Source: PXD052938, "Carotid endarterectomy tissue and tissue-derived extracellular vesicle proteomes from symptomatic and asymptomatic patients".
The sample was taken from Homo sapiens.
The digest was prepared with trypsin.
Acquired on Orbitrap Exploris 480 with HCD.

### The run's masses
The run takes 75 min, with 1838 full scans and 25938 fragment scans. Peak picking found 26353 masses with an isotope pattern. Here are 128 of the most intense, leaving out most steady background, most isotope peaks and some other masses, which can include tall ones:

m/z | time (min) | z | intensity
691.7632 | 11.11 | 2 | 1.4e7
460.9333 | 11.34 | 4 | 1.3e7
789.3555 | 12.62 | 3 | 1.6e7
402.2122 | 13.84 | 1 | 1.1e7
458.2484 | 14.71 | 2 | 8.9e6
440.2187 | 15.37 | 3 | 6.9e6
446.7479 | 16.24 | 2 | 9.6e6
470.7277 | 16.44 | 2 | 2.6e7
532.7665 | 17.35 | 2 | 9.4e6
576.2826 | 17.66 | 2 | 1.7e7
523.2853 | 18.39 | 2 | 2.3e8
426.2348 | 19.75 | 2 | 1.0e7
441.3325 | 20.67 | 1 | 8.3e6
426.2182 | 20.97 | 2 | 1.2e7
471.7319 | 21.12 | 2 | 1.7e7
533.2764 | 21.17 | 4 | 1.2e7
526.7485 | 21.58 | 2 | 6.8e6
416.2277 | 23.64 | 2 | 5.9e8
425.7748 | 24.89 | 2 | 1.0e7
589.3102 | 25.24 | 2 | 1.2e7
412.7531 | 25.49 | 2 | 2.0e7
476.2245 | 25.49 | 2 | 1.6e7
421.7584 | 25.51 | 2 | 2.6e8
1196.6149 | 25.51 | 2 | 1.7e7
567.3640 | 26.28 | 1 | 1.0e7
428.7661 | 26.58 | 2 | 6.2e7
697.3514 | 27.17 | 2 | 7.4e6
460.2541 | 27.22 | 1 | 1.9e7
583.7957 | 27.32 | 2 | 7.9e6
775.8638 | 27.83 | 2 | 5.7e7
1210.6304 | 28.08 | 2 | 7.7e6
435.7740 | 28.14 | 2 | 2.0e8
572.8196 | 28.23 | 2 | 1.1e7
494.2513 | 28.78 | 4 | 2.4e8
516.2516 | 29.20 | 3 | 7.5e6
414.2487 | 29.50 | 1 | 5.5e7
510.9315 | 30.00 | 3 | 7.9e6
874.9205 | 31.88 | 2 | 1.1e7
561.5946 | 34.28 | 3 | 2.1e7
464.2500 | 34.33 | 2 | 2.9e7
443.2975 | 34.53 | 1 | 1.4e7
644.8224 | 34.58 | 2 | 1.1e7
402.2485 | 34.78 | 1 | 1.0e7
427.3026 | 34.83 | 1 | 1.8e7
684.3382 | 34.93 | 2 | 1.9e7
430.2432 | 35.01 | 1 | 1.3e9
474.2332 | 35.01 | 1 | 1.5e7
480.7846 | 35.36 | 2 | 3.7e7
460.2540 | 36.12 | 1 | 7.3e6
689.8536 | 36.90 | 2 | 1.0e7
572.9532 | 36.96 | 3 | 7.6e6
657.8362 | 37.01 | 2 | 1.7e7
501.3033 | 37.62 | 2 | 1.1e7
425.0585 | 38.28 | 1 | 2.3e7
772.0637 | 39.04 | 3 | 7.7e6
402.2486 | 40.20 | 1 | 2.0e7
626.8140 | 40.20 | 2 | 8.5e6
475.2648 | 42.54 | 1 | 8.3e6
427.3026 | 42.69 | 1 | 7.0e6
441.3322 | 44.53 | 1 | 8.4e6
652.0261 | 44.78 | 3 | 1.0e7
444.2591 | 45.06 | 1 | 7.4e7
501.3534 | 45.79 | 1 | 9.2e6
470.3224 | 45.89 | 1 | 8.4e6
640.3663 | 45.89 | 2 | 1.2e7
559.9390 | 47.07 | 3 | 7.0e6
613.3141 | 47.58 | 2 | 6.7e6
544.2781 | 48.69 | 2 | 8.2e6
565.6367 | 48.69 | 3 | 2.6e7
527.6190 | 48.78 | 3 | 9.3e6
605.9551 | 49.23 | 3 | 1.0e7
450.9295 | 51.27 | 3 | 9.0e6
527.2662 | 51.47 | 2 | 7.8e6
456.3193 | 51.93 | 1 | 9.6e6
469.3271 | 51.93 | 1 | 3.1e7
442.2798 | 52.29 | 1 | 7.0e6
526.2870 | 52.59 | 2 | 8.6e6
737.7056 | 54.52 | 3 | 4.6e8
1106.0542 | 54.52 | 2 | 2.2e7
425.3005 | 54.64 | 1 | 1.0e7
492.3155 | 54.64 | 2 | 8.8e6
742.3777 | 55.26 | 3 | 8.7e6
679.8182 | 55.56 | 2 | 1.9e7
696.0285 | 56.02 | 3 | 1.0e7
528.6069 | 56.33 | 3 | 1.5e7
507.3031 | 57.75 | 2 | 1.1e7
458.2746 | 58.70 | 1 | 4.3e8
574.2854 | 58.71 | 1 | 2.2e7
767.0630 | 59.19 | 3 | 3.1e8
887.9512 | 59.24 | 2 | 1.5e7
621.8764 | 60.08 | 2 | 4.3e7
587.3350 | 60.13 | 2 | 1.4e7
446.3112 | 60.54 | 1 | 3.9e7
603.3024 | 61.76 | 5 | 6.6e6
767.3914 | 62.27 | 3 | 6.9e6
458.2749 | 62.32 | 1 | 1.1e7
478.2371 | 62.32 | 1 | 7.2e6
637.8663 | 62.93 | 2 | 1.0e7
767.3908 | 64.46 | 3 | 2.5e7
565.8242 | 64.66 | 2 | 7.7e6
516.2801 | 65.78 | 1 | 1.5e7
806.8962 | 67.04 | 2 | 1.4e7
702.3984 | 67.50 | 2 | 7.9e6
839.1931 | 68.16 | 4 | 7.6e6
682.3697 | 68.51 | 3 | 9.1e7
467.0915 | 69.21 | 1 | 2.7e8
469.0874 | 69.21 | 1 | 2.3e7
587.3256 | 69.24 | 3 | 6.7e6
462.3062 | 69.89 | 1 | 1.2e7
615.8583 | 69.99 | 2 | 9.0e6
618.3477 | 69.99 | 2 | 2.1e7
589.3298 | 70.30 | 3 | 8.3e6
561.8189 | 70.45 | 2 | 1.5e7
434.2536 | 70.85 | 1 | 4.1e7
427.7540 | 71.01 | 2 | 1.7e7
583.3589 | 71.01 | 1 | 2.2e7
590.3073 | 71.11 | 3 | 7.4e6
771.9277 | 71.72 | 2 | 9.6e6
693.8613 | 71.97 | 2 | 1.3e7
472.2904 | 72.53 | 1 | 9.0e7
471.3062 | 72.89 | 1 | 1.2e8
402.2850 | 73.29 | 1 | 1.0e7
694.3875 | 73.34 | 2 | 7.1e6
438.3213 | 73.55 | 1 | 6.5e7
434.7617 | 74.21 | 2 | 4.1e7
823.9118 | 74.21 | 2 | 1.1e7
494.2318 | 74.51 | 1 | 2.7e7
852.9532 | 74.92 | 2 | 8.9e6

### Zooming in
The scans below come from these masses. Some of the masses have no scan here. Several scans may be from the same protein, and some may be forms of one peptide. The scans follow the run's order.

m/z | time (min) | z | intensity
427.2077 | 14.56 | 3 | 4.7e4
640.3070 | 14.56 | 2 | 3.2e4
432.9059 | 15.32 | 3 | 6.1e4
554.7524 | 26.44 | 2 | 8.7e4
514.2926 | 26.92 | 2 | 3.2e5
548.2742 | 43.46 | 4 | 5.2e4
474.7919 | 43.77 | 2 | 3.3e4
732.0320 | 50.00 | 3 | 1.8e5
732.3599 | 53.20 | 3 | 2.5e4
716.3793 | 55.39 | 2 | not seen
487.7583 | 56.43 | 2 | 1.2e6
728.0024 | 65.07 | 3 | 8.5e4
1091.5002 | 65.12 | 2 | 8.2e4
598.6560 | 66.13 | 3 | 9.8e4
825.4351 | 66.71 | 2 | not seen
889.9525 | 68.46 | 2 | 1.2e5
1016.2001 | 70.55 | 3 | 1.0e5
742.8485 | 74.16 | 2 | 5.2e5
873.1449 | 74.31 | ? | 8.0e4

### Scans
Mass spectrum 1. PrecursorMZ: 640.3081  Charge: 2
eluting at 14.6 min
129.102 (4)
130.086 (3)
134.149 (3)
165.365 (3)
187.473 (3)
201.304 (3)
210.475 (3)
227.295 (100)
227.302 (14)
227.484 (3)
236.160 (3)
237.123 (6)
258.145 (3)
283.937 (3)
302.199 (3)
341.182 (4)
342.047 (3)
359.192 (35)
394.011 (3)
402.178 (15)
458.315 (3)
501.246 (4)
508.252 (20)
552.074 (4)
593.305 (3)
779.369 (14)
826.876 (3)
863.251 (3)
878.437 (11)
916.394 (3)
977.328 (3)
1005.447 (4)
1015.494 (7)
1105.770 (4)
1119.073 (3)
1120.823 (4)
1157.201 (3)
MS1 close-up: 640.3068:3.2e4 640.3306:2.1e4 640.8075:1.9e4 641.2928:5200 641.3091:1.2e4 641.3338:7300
Peak identities: [(593.305, "y4"), (779.369, "y6"), (878.437, "y7"), (1015.494, "y8"), (508.252, "y8^2"), (402.178, "b3"), (501.246, "b4"), (1005.447, "b8"), (129.102, "y1-18"), (130.086, "y1-17"), (258.145, "y2-17"), (237.123, "a2")]
Proposed sequence: TYHVGEQW[+3.9949]QK - very likely, 90%

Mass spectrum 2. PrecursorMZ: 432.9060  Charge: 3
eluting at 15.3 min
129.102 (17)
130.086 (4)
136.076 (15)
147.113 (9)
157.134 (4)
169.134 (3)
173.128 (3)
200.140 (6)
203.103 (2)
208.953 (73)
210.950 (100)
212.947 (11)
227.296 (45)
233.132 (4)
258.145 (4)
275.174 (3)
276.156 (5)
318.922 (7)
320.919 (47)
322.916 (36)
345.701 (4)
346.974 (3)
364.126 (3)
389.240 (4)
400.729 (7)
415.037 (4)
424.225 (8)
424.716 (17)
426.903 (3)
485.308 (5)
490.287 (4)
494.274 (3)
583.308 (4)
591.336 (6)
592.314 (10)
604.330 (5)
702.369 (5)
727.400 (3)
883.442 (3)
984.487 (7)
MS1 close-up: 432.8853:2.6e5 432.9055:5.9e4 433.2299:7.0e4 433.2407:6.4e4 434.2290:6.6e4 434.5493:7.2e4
Peak identities: [(147.113, "y1"), (276.156, "y2"), (389.240, "y3"), (490.287, "y4"), (591.336, "y5"), (883.442, "y7"), (984.487, "y8"), (592.314, "y10^2"), (129.102, "y1-18"), (130.086, "y1-17"), (258.145, "y2-18"), (702.369, "y6-18"), (583.308, "y10-18^2"), (157.134, "a2"), (426.903, "precursor-18^3"), (136.076, "Imm-Y")]
Proposed sequence: LAKTYETTLEK - near certain, 99%

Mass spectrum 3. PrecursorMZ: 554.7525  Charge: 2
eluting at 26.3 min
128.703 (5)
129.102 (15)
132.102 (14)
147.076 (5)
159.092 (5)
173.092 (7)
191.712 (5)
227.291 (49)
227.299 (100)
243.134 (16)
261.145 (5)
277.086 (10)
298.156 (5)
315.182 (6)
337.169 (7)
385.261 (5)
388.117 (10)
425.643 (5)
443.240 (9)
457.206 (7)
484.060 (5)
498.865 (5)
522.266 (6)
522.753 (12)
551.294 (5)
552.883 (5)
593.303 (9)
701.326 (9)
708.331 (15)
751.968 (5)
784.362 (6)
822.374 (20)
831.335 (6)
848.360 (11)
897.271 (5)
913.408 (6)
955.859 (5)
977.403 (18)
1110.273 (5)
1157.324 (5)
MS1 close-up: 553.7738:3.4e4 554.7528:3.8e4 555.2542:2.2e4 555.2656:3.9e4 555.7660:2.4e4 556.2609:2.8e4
Peak identities: [(132.102, "y1"), (261.145, "y2"), (315.182, "b2"), (443.240, "b3"), (701.326, "b5"), (848.360, "b6"), (977.403, "b7"), (243.134, "y2-18"), (298.156, "b2-17"), (784.362, "b6-64"), (831.335, "b6-17"), (913.408, "b7-64"), (522.753, "precursor-64^2"), (159.092, "Imm-W")]
Proposed sequence: KWQEEM[+15.9949]EL - near certain, 99%

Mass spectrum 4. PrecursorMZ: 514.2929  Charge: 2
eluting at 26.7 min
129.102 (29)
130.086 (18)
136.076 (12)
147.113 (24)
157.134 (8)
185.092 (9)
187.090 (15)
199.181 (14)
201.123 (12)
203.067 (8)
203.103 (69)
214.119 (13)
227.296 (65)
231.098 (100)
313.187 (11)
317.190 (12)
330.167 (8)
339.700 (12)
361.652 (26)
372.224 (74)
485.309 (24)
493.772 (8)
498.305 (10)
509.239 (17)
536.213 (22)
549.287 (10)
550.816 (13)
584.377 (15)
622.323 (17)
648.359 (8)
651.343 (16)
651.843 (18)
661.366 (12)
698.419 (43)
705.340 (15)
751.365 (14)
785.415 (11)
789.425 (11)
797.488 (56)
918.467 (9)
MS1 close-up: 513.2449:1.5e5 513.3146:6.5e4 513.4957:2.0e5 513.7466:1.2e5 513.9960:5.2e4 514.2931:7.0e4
Peak identities: [(147.113, "y1"), (372.224, "y4"), (485.309, "y5"), (584.377, "y6"), (698.419, "y7"), (797.488, "y8"), (231.098, "b2"), (330.167, "b3"), (129.102, "y1-18"), (130.086, "y1-17"), (201.123, "y2-17"), (203.103, "a2"), (214.119, "internal VN"), (313.187, "internal VNV")]
Proposed sequence: TEVNVLPGAK - near certain, 99%

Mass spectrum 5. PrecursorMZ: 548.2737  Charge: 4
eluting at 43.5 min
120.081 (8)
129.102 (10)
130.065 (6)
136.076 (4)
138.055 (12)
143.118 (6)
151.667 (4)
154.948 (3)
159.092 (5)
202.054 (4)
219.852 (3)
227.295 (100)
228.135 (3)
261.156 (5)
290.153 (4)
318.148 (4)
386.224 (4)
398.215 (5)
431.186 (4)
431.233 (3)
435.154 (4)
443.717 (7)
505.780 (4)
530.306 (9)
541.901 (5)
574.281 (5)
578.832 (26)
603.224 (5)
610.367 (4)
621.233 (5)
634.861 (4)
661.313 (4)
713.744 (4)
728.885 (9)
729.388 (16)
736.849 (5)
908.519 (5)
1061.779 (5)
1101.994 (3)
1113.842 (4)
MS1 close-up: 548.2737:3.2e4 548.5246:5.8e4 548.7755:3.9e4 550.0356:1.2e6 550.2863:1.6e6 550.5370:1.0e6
Peak identities: [(261.156, "y2"), (398.215, "y3"), (610.367, "y5"), (530.306, "y9^2"), (578.832, "y10^2"), (386.224, "y10^3"), (728.885, "y13^2"), (435.154, "b4"), (621.233, "b5"), (129.102, "y1-18"), (603.224, "b5-18"), (159.092, "Imm-W")]
Proposed sequence: AM[+15.9949]DTWLNADPHNVVVLHNK - very likely, 90%

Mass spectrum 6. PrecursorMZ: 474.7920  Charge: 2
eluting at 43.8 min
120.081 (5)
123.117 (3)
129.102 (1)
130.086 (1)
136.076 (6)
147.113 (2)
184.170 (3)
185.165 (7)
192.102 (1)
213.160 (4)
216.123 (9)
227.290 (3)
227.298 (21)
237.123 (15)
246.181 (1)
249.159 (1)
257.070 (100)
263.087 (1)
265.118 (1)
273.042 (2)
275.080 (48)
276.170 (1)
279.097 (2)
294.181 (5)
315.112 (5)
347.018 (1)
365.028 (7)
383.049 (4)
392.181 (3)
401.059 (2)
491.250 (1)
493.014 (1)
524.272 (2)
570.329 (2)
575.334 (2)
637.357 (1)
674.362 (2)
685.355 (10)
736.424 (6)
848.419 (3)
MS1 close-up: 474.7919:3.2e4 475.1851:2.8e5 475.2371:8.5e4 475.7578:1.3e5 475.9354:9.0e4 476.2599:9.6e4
Peak identities: [(147.113, "y1"), (246.181, "y2"), (524.272, "y4"), (637.357, "y5"), (736.424, "y6"), (213.160, "b2"), (129.102, "y1-18"), (130.086, "y1-17"), (185.165, "a2"), (136.076, "Imm-Y")]
Proposed sequence: LVVLYDVK - very likely, 85%

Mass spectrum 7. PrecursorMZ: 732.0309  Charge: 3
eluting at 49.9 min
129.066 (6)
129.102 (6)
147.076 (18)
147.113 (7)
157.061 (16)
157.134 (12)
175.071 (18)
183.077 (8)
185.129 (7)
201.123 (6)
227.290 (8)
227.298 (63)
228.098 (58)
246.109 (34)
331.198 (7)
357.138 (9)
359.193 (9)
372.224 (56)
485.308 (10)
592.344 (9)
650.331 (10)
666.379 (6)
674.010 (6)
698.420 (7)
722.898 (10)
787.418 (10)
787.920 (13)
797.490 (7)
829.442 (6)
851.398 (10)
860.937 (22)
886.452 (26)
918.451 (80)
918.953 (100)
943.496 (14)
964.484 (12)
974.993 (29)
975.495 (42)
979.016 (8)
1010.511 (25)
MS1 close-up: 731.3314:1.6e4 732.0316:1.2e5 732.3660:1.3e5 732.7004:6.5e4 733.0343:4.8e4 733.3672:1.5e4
Against scan 4, this peptide measures about 1166.50 Da heavier. Shared peaks include scan 4's y1, y4, y5, y7 and y8.
Peak identities: [(147.113, "y1"), (372.224, "y4"), (485.308, "y5"), (698.420, "y7"), (797.490, "y8"), (592.344, "y11^2"), (722.898, "y13^2"), (787.418, "y14^2"), (860.937, "y15^2"), (918.451, "y16^2"), (974.993, "y17^2"), (650.331, "y17^3"), (1010.511, "y18^2"), (674.010, "y18^3"), (175.071, "b2"), (246.109, "b3"), (359.193, "b4"), (129.102, "y1-18"), (201.123, "y2-17"), (886.452, "y16-64^2"), (157.061, "b2-18"), (228.098, "b3-18"), (147.076, "a2"), (331.198, "a4"), (129.066, "internal GA"), (157.134, "internal AL-28"), (185.129, "internal AL"), (787.920, "y14^2 iso1"), (918.953, "y16^2 iso1"), (975.495, "y17^2 iso1")]
Proposed sequence: SSALDM[+15.9949]ENFRTEVNVLPGAK - near certain, 99%

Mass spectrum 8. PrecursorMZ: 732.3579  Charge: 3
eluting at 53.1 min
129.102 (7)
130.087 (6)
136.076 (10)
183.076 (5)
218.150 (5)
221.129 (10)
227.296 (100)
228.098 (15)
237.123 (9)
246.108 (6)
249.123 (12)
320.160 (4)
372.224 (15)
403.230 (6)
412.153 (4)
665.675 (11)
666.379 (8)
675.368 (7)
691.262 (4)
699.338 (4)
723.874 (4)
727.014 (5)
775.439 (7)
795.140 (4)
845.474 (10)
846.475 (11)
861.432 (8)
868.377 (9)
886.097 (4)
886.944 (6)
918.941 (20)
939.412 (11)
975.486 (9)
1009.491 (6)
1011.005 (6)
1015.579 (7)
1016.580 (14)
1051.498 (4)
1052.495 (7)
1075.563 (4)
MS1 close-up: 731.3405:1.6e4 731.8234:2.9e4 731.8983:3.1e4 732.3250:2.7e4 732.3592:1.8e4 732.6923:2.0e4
Relative to scan 7, this peptide measures about 0.98 Da heavier. Recurring here: scan 7's b3 and y4. Moved by the same mass, divided by the ion's charge: that scan's y15^2 to 861.432, y16^2 to 918.941, y17^2 to 975.486, y18^2 to 1011.005.
Peak identities: [(218.150, "y2"), (372.224, "y4"), (861.432, "y15^2"), (918.941, "y16^2"), (975.486, "y17^2"), (1011.005, "y18^2"), (246.108, "b3"), (129.102, "y1-18"), (130.087, "y1-17"), (886.944, "y16-64^2"), (228.098, "b3-18")]
Proposed sequence: SSALDM[+15.9949]ENFRTEVN[+0.9840]VLPGAK - toss-up, 55%; SSALDM[+15.9949]EN[+0.9840]FRTEVNVLPGAK - long shot, 25%

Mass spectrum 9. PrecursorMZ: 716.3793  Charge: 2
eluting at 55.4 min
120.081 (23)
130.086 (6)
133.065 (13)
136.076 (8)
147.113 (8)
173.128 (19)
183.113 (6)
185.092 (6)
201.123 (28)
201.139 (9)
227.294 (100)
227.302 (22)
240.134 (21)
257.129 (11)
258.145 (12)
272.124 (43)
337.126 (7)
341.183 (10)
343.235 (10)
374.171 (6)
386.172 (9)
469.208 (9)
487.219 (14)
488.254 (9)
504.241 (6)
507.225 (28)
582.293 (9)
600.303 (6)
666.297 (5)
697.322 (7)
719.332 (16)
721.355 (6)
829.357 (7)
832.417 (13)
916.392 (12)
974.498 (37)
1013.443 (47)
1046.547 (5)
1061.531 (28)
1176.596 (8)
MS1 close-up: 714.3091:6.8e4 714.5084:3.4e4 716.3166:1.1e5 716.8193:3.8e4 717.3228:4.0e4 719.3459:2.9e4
Peak identities: [(147.113, "y1"), (721.355, "y5"), (974.498, "y8"), (1061.531, "y9"), (201.123, "b2"), (258.145, "b3"), (130.086, "y1-17"), (183.113, "b2-18"), (240.134, "b3-18"), (173.128, "a2"), (341.183, "internal SPGV"), (120.081, "Imm-F"), (136.076, "Imm-Y")]
Proposed sequence: VTGLSPGVTYYFK - near certain, 99%

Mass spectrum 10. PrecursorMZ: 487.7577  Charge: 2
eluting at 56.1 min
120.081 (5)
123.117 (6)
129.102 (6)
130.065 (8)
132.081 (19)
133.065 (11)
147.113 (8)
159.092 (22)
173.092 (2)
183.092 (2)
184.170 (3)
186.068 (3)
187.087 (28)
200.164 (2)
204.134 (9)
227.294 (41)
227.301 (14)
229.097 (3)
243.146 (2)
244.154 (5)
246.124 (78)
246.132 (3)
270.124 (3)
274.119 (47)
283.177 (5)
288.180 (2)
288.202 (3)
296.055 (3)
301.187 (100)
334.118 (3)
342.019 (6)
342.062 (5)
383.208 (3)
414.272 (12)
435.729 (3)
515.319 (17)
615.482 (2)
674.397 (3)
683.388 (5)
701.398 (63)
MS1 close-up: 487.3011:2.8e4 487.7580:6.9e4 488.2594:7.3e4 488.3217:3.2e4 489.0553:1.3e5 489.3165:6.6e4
Peak identities: [(147.113, "y1"), (204.134, "y2"), (301.187, "y3"), (414.272, "y4"), (515.319, "y5"), (701.398, "y6"), (274.119, "b2"), (129.102, "y1-18"), (283.177, "y3-18"), (683.388, "y6-18"), (435.729, "y7-17^2"), (246.124, "a2"), (159.092, "Imm-W")]
Proposed sequence: SWWTLPGK - near certain, 99%

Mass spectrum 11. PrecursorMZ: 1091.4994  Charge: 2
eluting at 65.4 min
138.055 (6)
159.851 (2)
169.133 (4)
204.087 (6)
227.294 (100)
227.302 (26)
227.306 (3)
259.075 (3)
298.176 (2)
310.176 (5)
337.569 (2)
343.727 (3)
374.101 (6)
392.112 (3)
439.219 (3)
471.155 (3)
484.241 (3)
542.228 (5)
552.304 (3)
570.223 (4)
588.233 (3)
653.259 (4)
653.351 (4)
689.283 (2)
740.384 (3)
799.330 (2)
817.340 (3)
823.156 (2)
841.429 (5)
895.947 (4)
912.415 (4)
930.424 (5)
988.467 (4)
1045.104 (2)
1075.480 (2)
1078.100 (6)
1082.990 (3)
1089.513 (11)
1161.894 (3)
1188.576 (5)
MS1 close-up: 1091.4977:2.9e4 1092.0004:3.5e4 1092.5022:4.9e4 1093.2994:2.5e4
Peak identities: [(310.176, "y2"), (439.219, "y3"), (552.304, "y4"), (653.351, "y5"), (740.384, "y6"), (841.429, "y7"), (988.467, "y8"), (1089.513, "y9"), (895.947, "y15^2"), (392.112, "b3"), (588.233, "b5"), (689.283, "b6"), (817.340, "b7"), (930.424, "b8"), (1188.576, "y10-64"), (259.075, "b2-18"), (374.101, "b3-18"), (471.155, "b4-18"), (570.223, "b5-18"), (799.330, "b7-18"), (912.415, "b8-18"), (1075.480, "b9-18"), (1082.990, "precursor-17^2"), (298.176, "internal PVT")]
Proposed sequence: EM[+15.9949]DPVTQLYTM[+15.9949]TSTLEYK - near certain, 99%

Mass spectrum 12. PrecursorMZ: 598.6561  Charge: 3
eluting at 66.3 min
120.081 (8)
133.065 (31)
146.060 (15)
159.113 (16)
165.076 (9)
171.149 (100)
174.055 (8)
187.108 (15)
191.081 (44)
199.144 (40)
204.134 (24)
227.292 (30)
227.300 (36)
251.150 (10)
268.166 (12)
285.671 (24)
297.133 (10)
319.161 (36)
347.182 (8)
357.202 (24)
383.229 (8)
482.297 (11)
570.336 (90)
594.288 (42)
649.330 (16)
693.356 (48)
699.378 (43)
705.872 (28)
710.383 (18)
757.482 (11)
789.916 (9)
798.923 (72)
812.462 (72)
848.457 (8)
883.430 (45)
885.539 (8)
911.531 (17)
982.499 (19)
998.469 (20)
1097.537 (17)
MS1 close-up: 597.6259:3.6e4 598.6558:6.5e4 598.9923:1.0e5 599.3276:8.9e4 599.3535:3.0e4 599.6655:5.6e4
Peak identities: [(570.336, "y5"), (285.671, "y5^2"), (699.378, "y6"), (812.462, "y7"), (911.531, "y8"), (251.150, "b2"), (594.288, "b5"), (693.356, "b6"), (347.182, "b6^2"), (883.430, "b7"), (982.499, "b8")]
Proposed sequence: HLEVDVW[+3.9949]VIEPQGLR - very likely, 90%

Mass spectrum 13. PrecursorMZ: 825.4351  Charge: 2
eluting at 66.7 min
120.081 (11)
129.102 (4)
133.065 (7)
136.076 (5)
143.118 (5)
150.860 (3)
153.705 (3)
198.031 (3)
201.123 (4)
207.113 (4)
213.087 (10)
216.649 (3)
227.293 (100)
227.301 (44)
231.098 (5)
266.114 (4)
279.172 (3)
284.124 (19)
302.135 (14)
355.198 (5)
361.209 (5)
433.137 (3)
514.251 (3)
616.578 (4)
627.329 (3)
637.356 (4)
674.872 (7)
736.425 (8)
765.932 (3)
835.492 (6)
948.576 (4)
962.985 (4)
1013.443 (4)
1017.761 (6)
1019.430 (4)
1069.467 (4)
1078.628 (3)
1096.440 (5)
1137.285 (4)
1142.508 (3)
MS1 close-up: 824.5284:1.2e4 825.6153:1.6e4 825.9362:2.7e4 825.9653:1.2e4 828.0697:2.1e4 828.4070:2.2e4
Peak identities: [(361.209, "y3"), (637.356, "y5"), (736.425, "y6"), (835.492, "y7"), (948.576, "y8"), (674.872, "y12^2"), (231.098, "b2"), (302.135, "b3"), (129.102, "y1-18"), (213.087, "b2-18"), (284.124, "b3-18"), (136.076, "Imm-Y")]
Proposed sequence: ETAVDGELVVLYDVK - near certain, 99%

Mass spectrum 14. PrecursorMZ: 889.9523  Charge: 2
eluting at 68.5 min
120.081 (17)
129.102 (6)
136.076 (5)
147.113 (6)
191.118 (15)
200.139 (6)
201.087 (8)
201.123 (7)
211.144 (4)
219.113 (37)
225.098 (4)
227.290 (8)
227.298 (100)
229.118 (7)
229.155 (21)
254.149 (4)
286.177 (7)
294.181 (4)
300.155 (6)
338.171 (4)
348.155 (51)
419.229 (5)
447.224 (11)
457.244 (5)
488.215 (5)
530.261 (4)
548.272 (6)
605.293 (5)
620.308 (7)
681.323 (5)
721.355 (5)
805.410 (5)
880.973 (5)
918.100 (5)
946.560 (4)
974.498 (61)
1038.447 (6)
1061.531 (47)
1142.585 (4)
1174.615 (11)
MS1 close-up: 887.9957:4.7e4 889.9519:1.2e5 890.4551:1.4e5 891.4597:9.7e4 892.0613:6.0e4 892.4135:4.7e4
Against scan 9, this peptide measures about 347.15 Da heavier. Shared peaks include scan 9's y1, y5, y8 and y9. Shifted by that mass: that scan's b2 to 548.272 (b5 here), b3 to 605.293 (b6 here).
Peak identities: [(147.113, "y1"), (294.181, "y2"), (457.244, "y3"), (620.308, "y4"), (721.355, "y5"), (974.498, "y8"), (1061.531, "y9"), (1174.615, "y10"), (219.113, "b2"), (348.155, "b3"), (447.224, "b4"), (548.272, "b5"), (605.293, "b6"), (805.410, "b8"), (129.102, "y1-18"), (530.261, "b5-18"), (191.118, "a2"), (419.229, "a4"), (201.087, "internal AE"), (201.123, "internal VT"), (229.118, "internal EV"), (254.149, "internal PGV"), (300.155, "internal AEV"), (681.323, "internal PGVTYY"), (120.081, "Imm-F"), (136.076, "Imm-Y")]
Proposed sequence: FAEVTGLSPGVTYYFK - near certain, 99%

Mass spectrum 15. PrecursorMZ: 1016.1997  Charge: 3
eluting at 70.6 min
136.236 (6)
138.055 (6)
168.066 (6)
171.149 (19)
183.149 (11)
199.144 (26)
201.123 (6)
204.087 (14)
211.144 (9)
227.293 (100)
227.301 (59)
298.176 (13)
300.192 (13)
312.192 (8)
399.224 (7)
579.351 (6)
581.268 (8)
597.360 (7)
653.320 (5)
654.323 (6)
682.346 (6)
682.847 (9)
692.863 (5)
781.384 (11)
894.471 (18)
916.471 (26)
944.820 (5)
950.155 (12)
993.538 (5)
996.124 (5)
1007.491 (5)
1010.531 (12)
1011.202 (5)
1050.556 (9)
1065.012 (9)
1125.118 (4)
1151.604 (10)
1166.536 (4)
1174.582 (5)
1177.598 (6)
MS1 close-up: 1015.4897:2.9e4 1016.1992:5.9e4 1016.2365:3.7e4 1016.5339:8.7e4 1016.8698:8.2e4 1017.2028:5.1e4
Peak identities: [(581.268, "y4"), (781.384, "y6"), (894.471, "y7"), (993.538, "y8"), (1050.556, "y9"), (1151.604, "y10"), (682.346, "y12^2"), (916.471, "y25^3"), (950.155, "y26^3"), (199.144, "b2"), (300.192, "b3"), (597.360, "b6"), (579.351, "b6-18"), (171.149, "a2"), (1010.531, "precursor-17^3"), (298.176, "internal VTP"), (312.192, "internal TPL"), (399.224, "internal TPLS"), (682.847, "y12^2 iso1")]
Proposed sequence: VVTPLSPPTNLHLEANPDTGVLTVSW[+3.9949]ER - long shot, 35%

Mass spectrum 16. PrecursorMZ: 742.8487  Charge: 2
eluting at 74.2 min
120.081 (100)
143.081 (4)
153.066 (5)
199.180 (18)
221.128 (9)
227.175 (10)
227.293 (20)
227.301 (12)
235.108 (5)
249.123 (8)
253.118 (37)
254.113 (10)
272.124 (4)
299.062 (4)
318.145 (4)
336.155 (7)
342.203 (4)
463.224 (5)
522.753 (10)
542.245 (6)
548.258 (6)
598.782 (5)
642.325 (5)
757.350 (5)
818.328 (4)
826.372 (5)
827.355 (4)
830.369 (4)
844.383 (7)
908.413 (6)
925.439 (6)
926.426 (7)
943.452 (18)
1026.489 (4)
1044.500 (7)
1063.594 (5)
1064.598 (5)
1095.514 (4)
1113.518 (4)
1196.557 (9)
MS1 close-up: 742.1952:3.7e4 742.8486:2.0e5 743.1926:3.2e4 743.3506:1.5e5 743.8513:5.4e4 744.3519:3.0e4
Peak identities: [(253.118, "y2"), (542.245, "y5"), (227.175, "b2"), (342.203, "b3"), (642.325, "b5"), (757.350, "b6"), (844.383, "b7"), (943.452, "b8"), (1044.500, "b9"), (235.108, "y2-18"), (336.155, "y3-18"), (826.372, "b7-18"), (827.355, "b7-17"), (925.439, "b8-18"), (926.426, "b8-17"), (1026.489, "b9-18"), (1113.518, "b10-18"), (199.180, "a2"), (221.128, "internal TF-28"), (249.123, "internal TF"), (120.081, "Imm-F")]
Proposed sequence: LLDNWDSVTSTFS - near certain, 99%

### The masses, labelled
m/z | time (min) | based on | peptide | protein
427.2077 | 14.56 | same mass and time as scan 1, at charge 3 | TYHVGEQW[+3.9949]QK | FN1
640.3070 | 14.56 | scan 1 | TYHVGEQW[+3.9949]QK | FN1
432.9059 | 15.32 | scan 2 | LAKTYETTLEK | ALB
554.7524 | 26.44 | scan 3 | KWQEEM[+15.9949]EL | APOA1
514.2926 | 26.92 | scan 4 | TEVNVLPGAK | ITIH2
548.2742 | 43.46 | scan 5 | AM[+15.9949]DTWLNADPHNVVVLHNK | TNS1
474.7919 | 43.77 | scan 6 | LVVLYDVK | ITIH2
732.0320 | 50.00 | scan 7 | SSALDM[+15.9949]ENFRTEVNVLPGAK | ITIH2
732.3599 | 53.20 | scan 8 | SSALDM[+15.9949]ENFRTEVN[+0.9840]VLPGAK (uncertain) | ITIH2, if the peptide is right
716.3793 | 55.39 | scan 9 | VTGLSPGVTYYFK | FN1
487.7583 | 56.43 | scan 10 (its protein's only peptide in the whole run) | SWWTLPGK | EMP3 (rests on one peptide)
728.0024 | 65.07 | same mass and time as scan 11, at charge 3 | EM[+15.9949]DPVTQLYTM[+15.9949]TSTLEYK | ALCAM
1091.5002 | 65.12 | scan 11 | EM[+15.9949]DPVTQLYTM[+15.9949]TSTLEYK | ALCAM
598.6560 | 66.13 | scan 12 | HLEVDVW[+3.9949]VIEPQGLR | ITIH2
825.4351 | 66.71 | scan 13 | ETAVDGELVVLYDVK | ITIH2
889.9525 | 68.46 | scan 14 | FAEVTGLSPGVTYYFK | FN1
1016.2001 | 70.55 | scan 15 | VVTPLSPPTNLHLEANPDTGVLTVSW[+3.9949]ER (only a guess) | FN1, if the peptide is right
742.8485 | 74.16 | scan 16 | LLDNWDSVTSTFS | APOA1
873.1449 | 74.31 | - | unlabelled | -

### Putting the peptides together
- Scans 1, 9 and 14: 3 peptides of Fibronectin (FN1, P02751). These scans cover residues 961-976 and 2392-2401 of its 2477 residues. Scan 15 may belong here too.
- Scans 3 and 16: 2 peptides of Apolipoprotein A-I (APOA1, P02647). These scans cover residues 70-82 and 131-138 of its 267 residues.
- Scans 4, 6, 7, 12 and 13: 5 peptides of Inter-alpha-trypsin inhibitor heavy chain H2 (ITIH2, P19823). These scans cover residues 157-176, 208-222 and 266-280 of its 946 residues. Scan 8 may belong here too.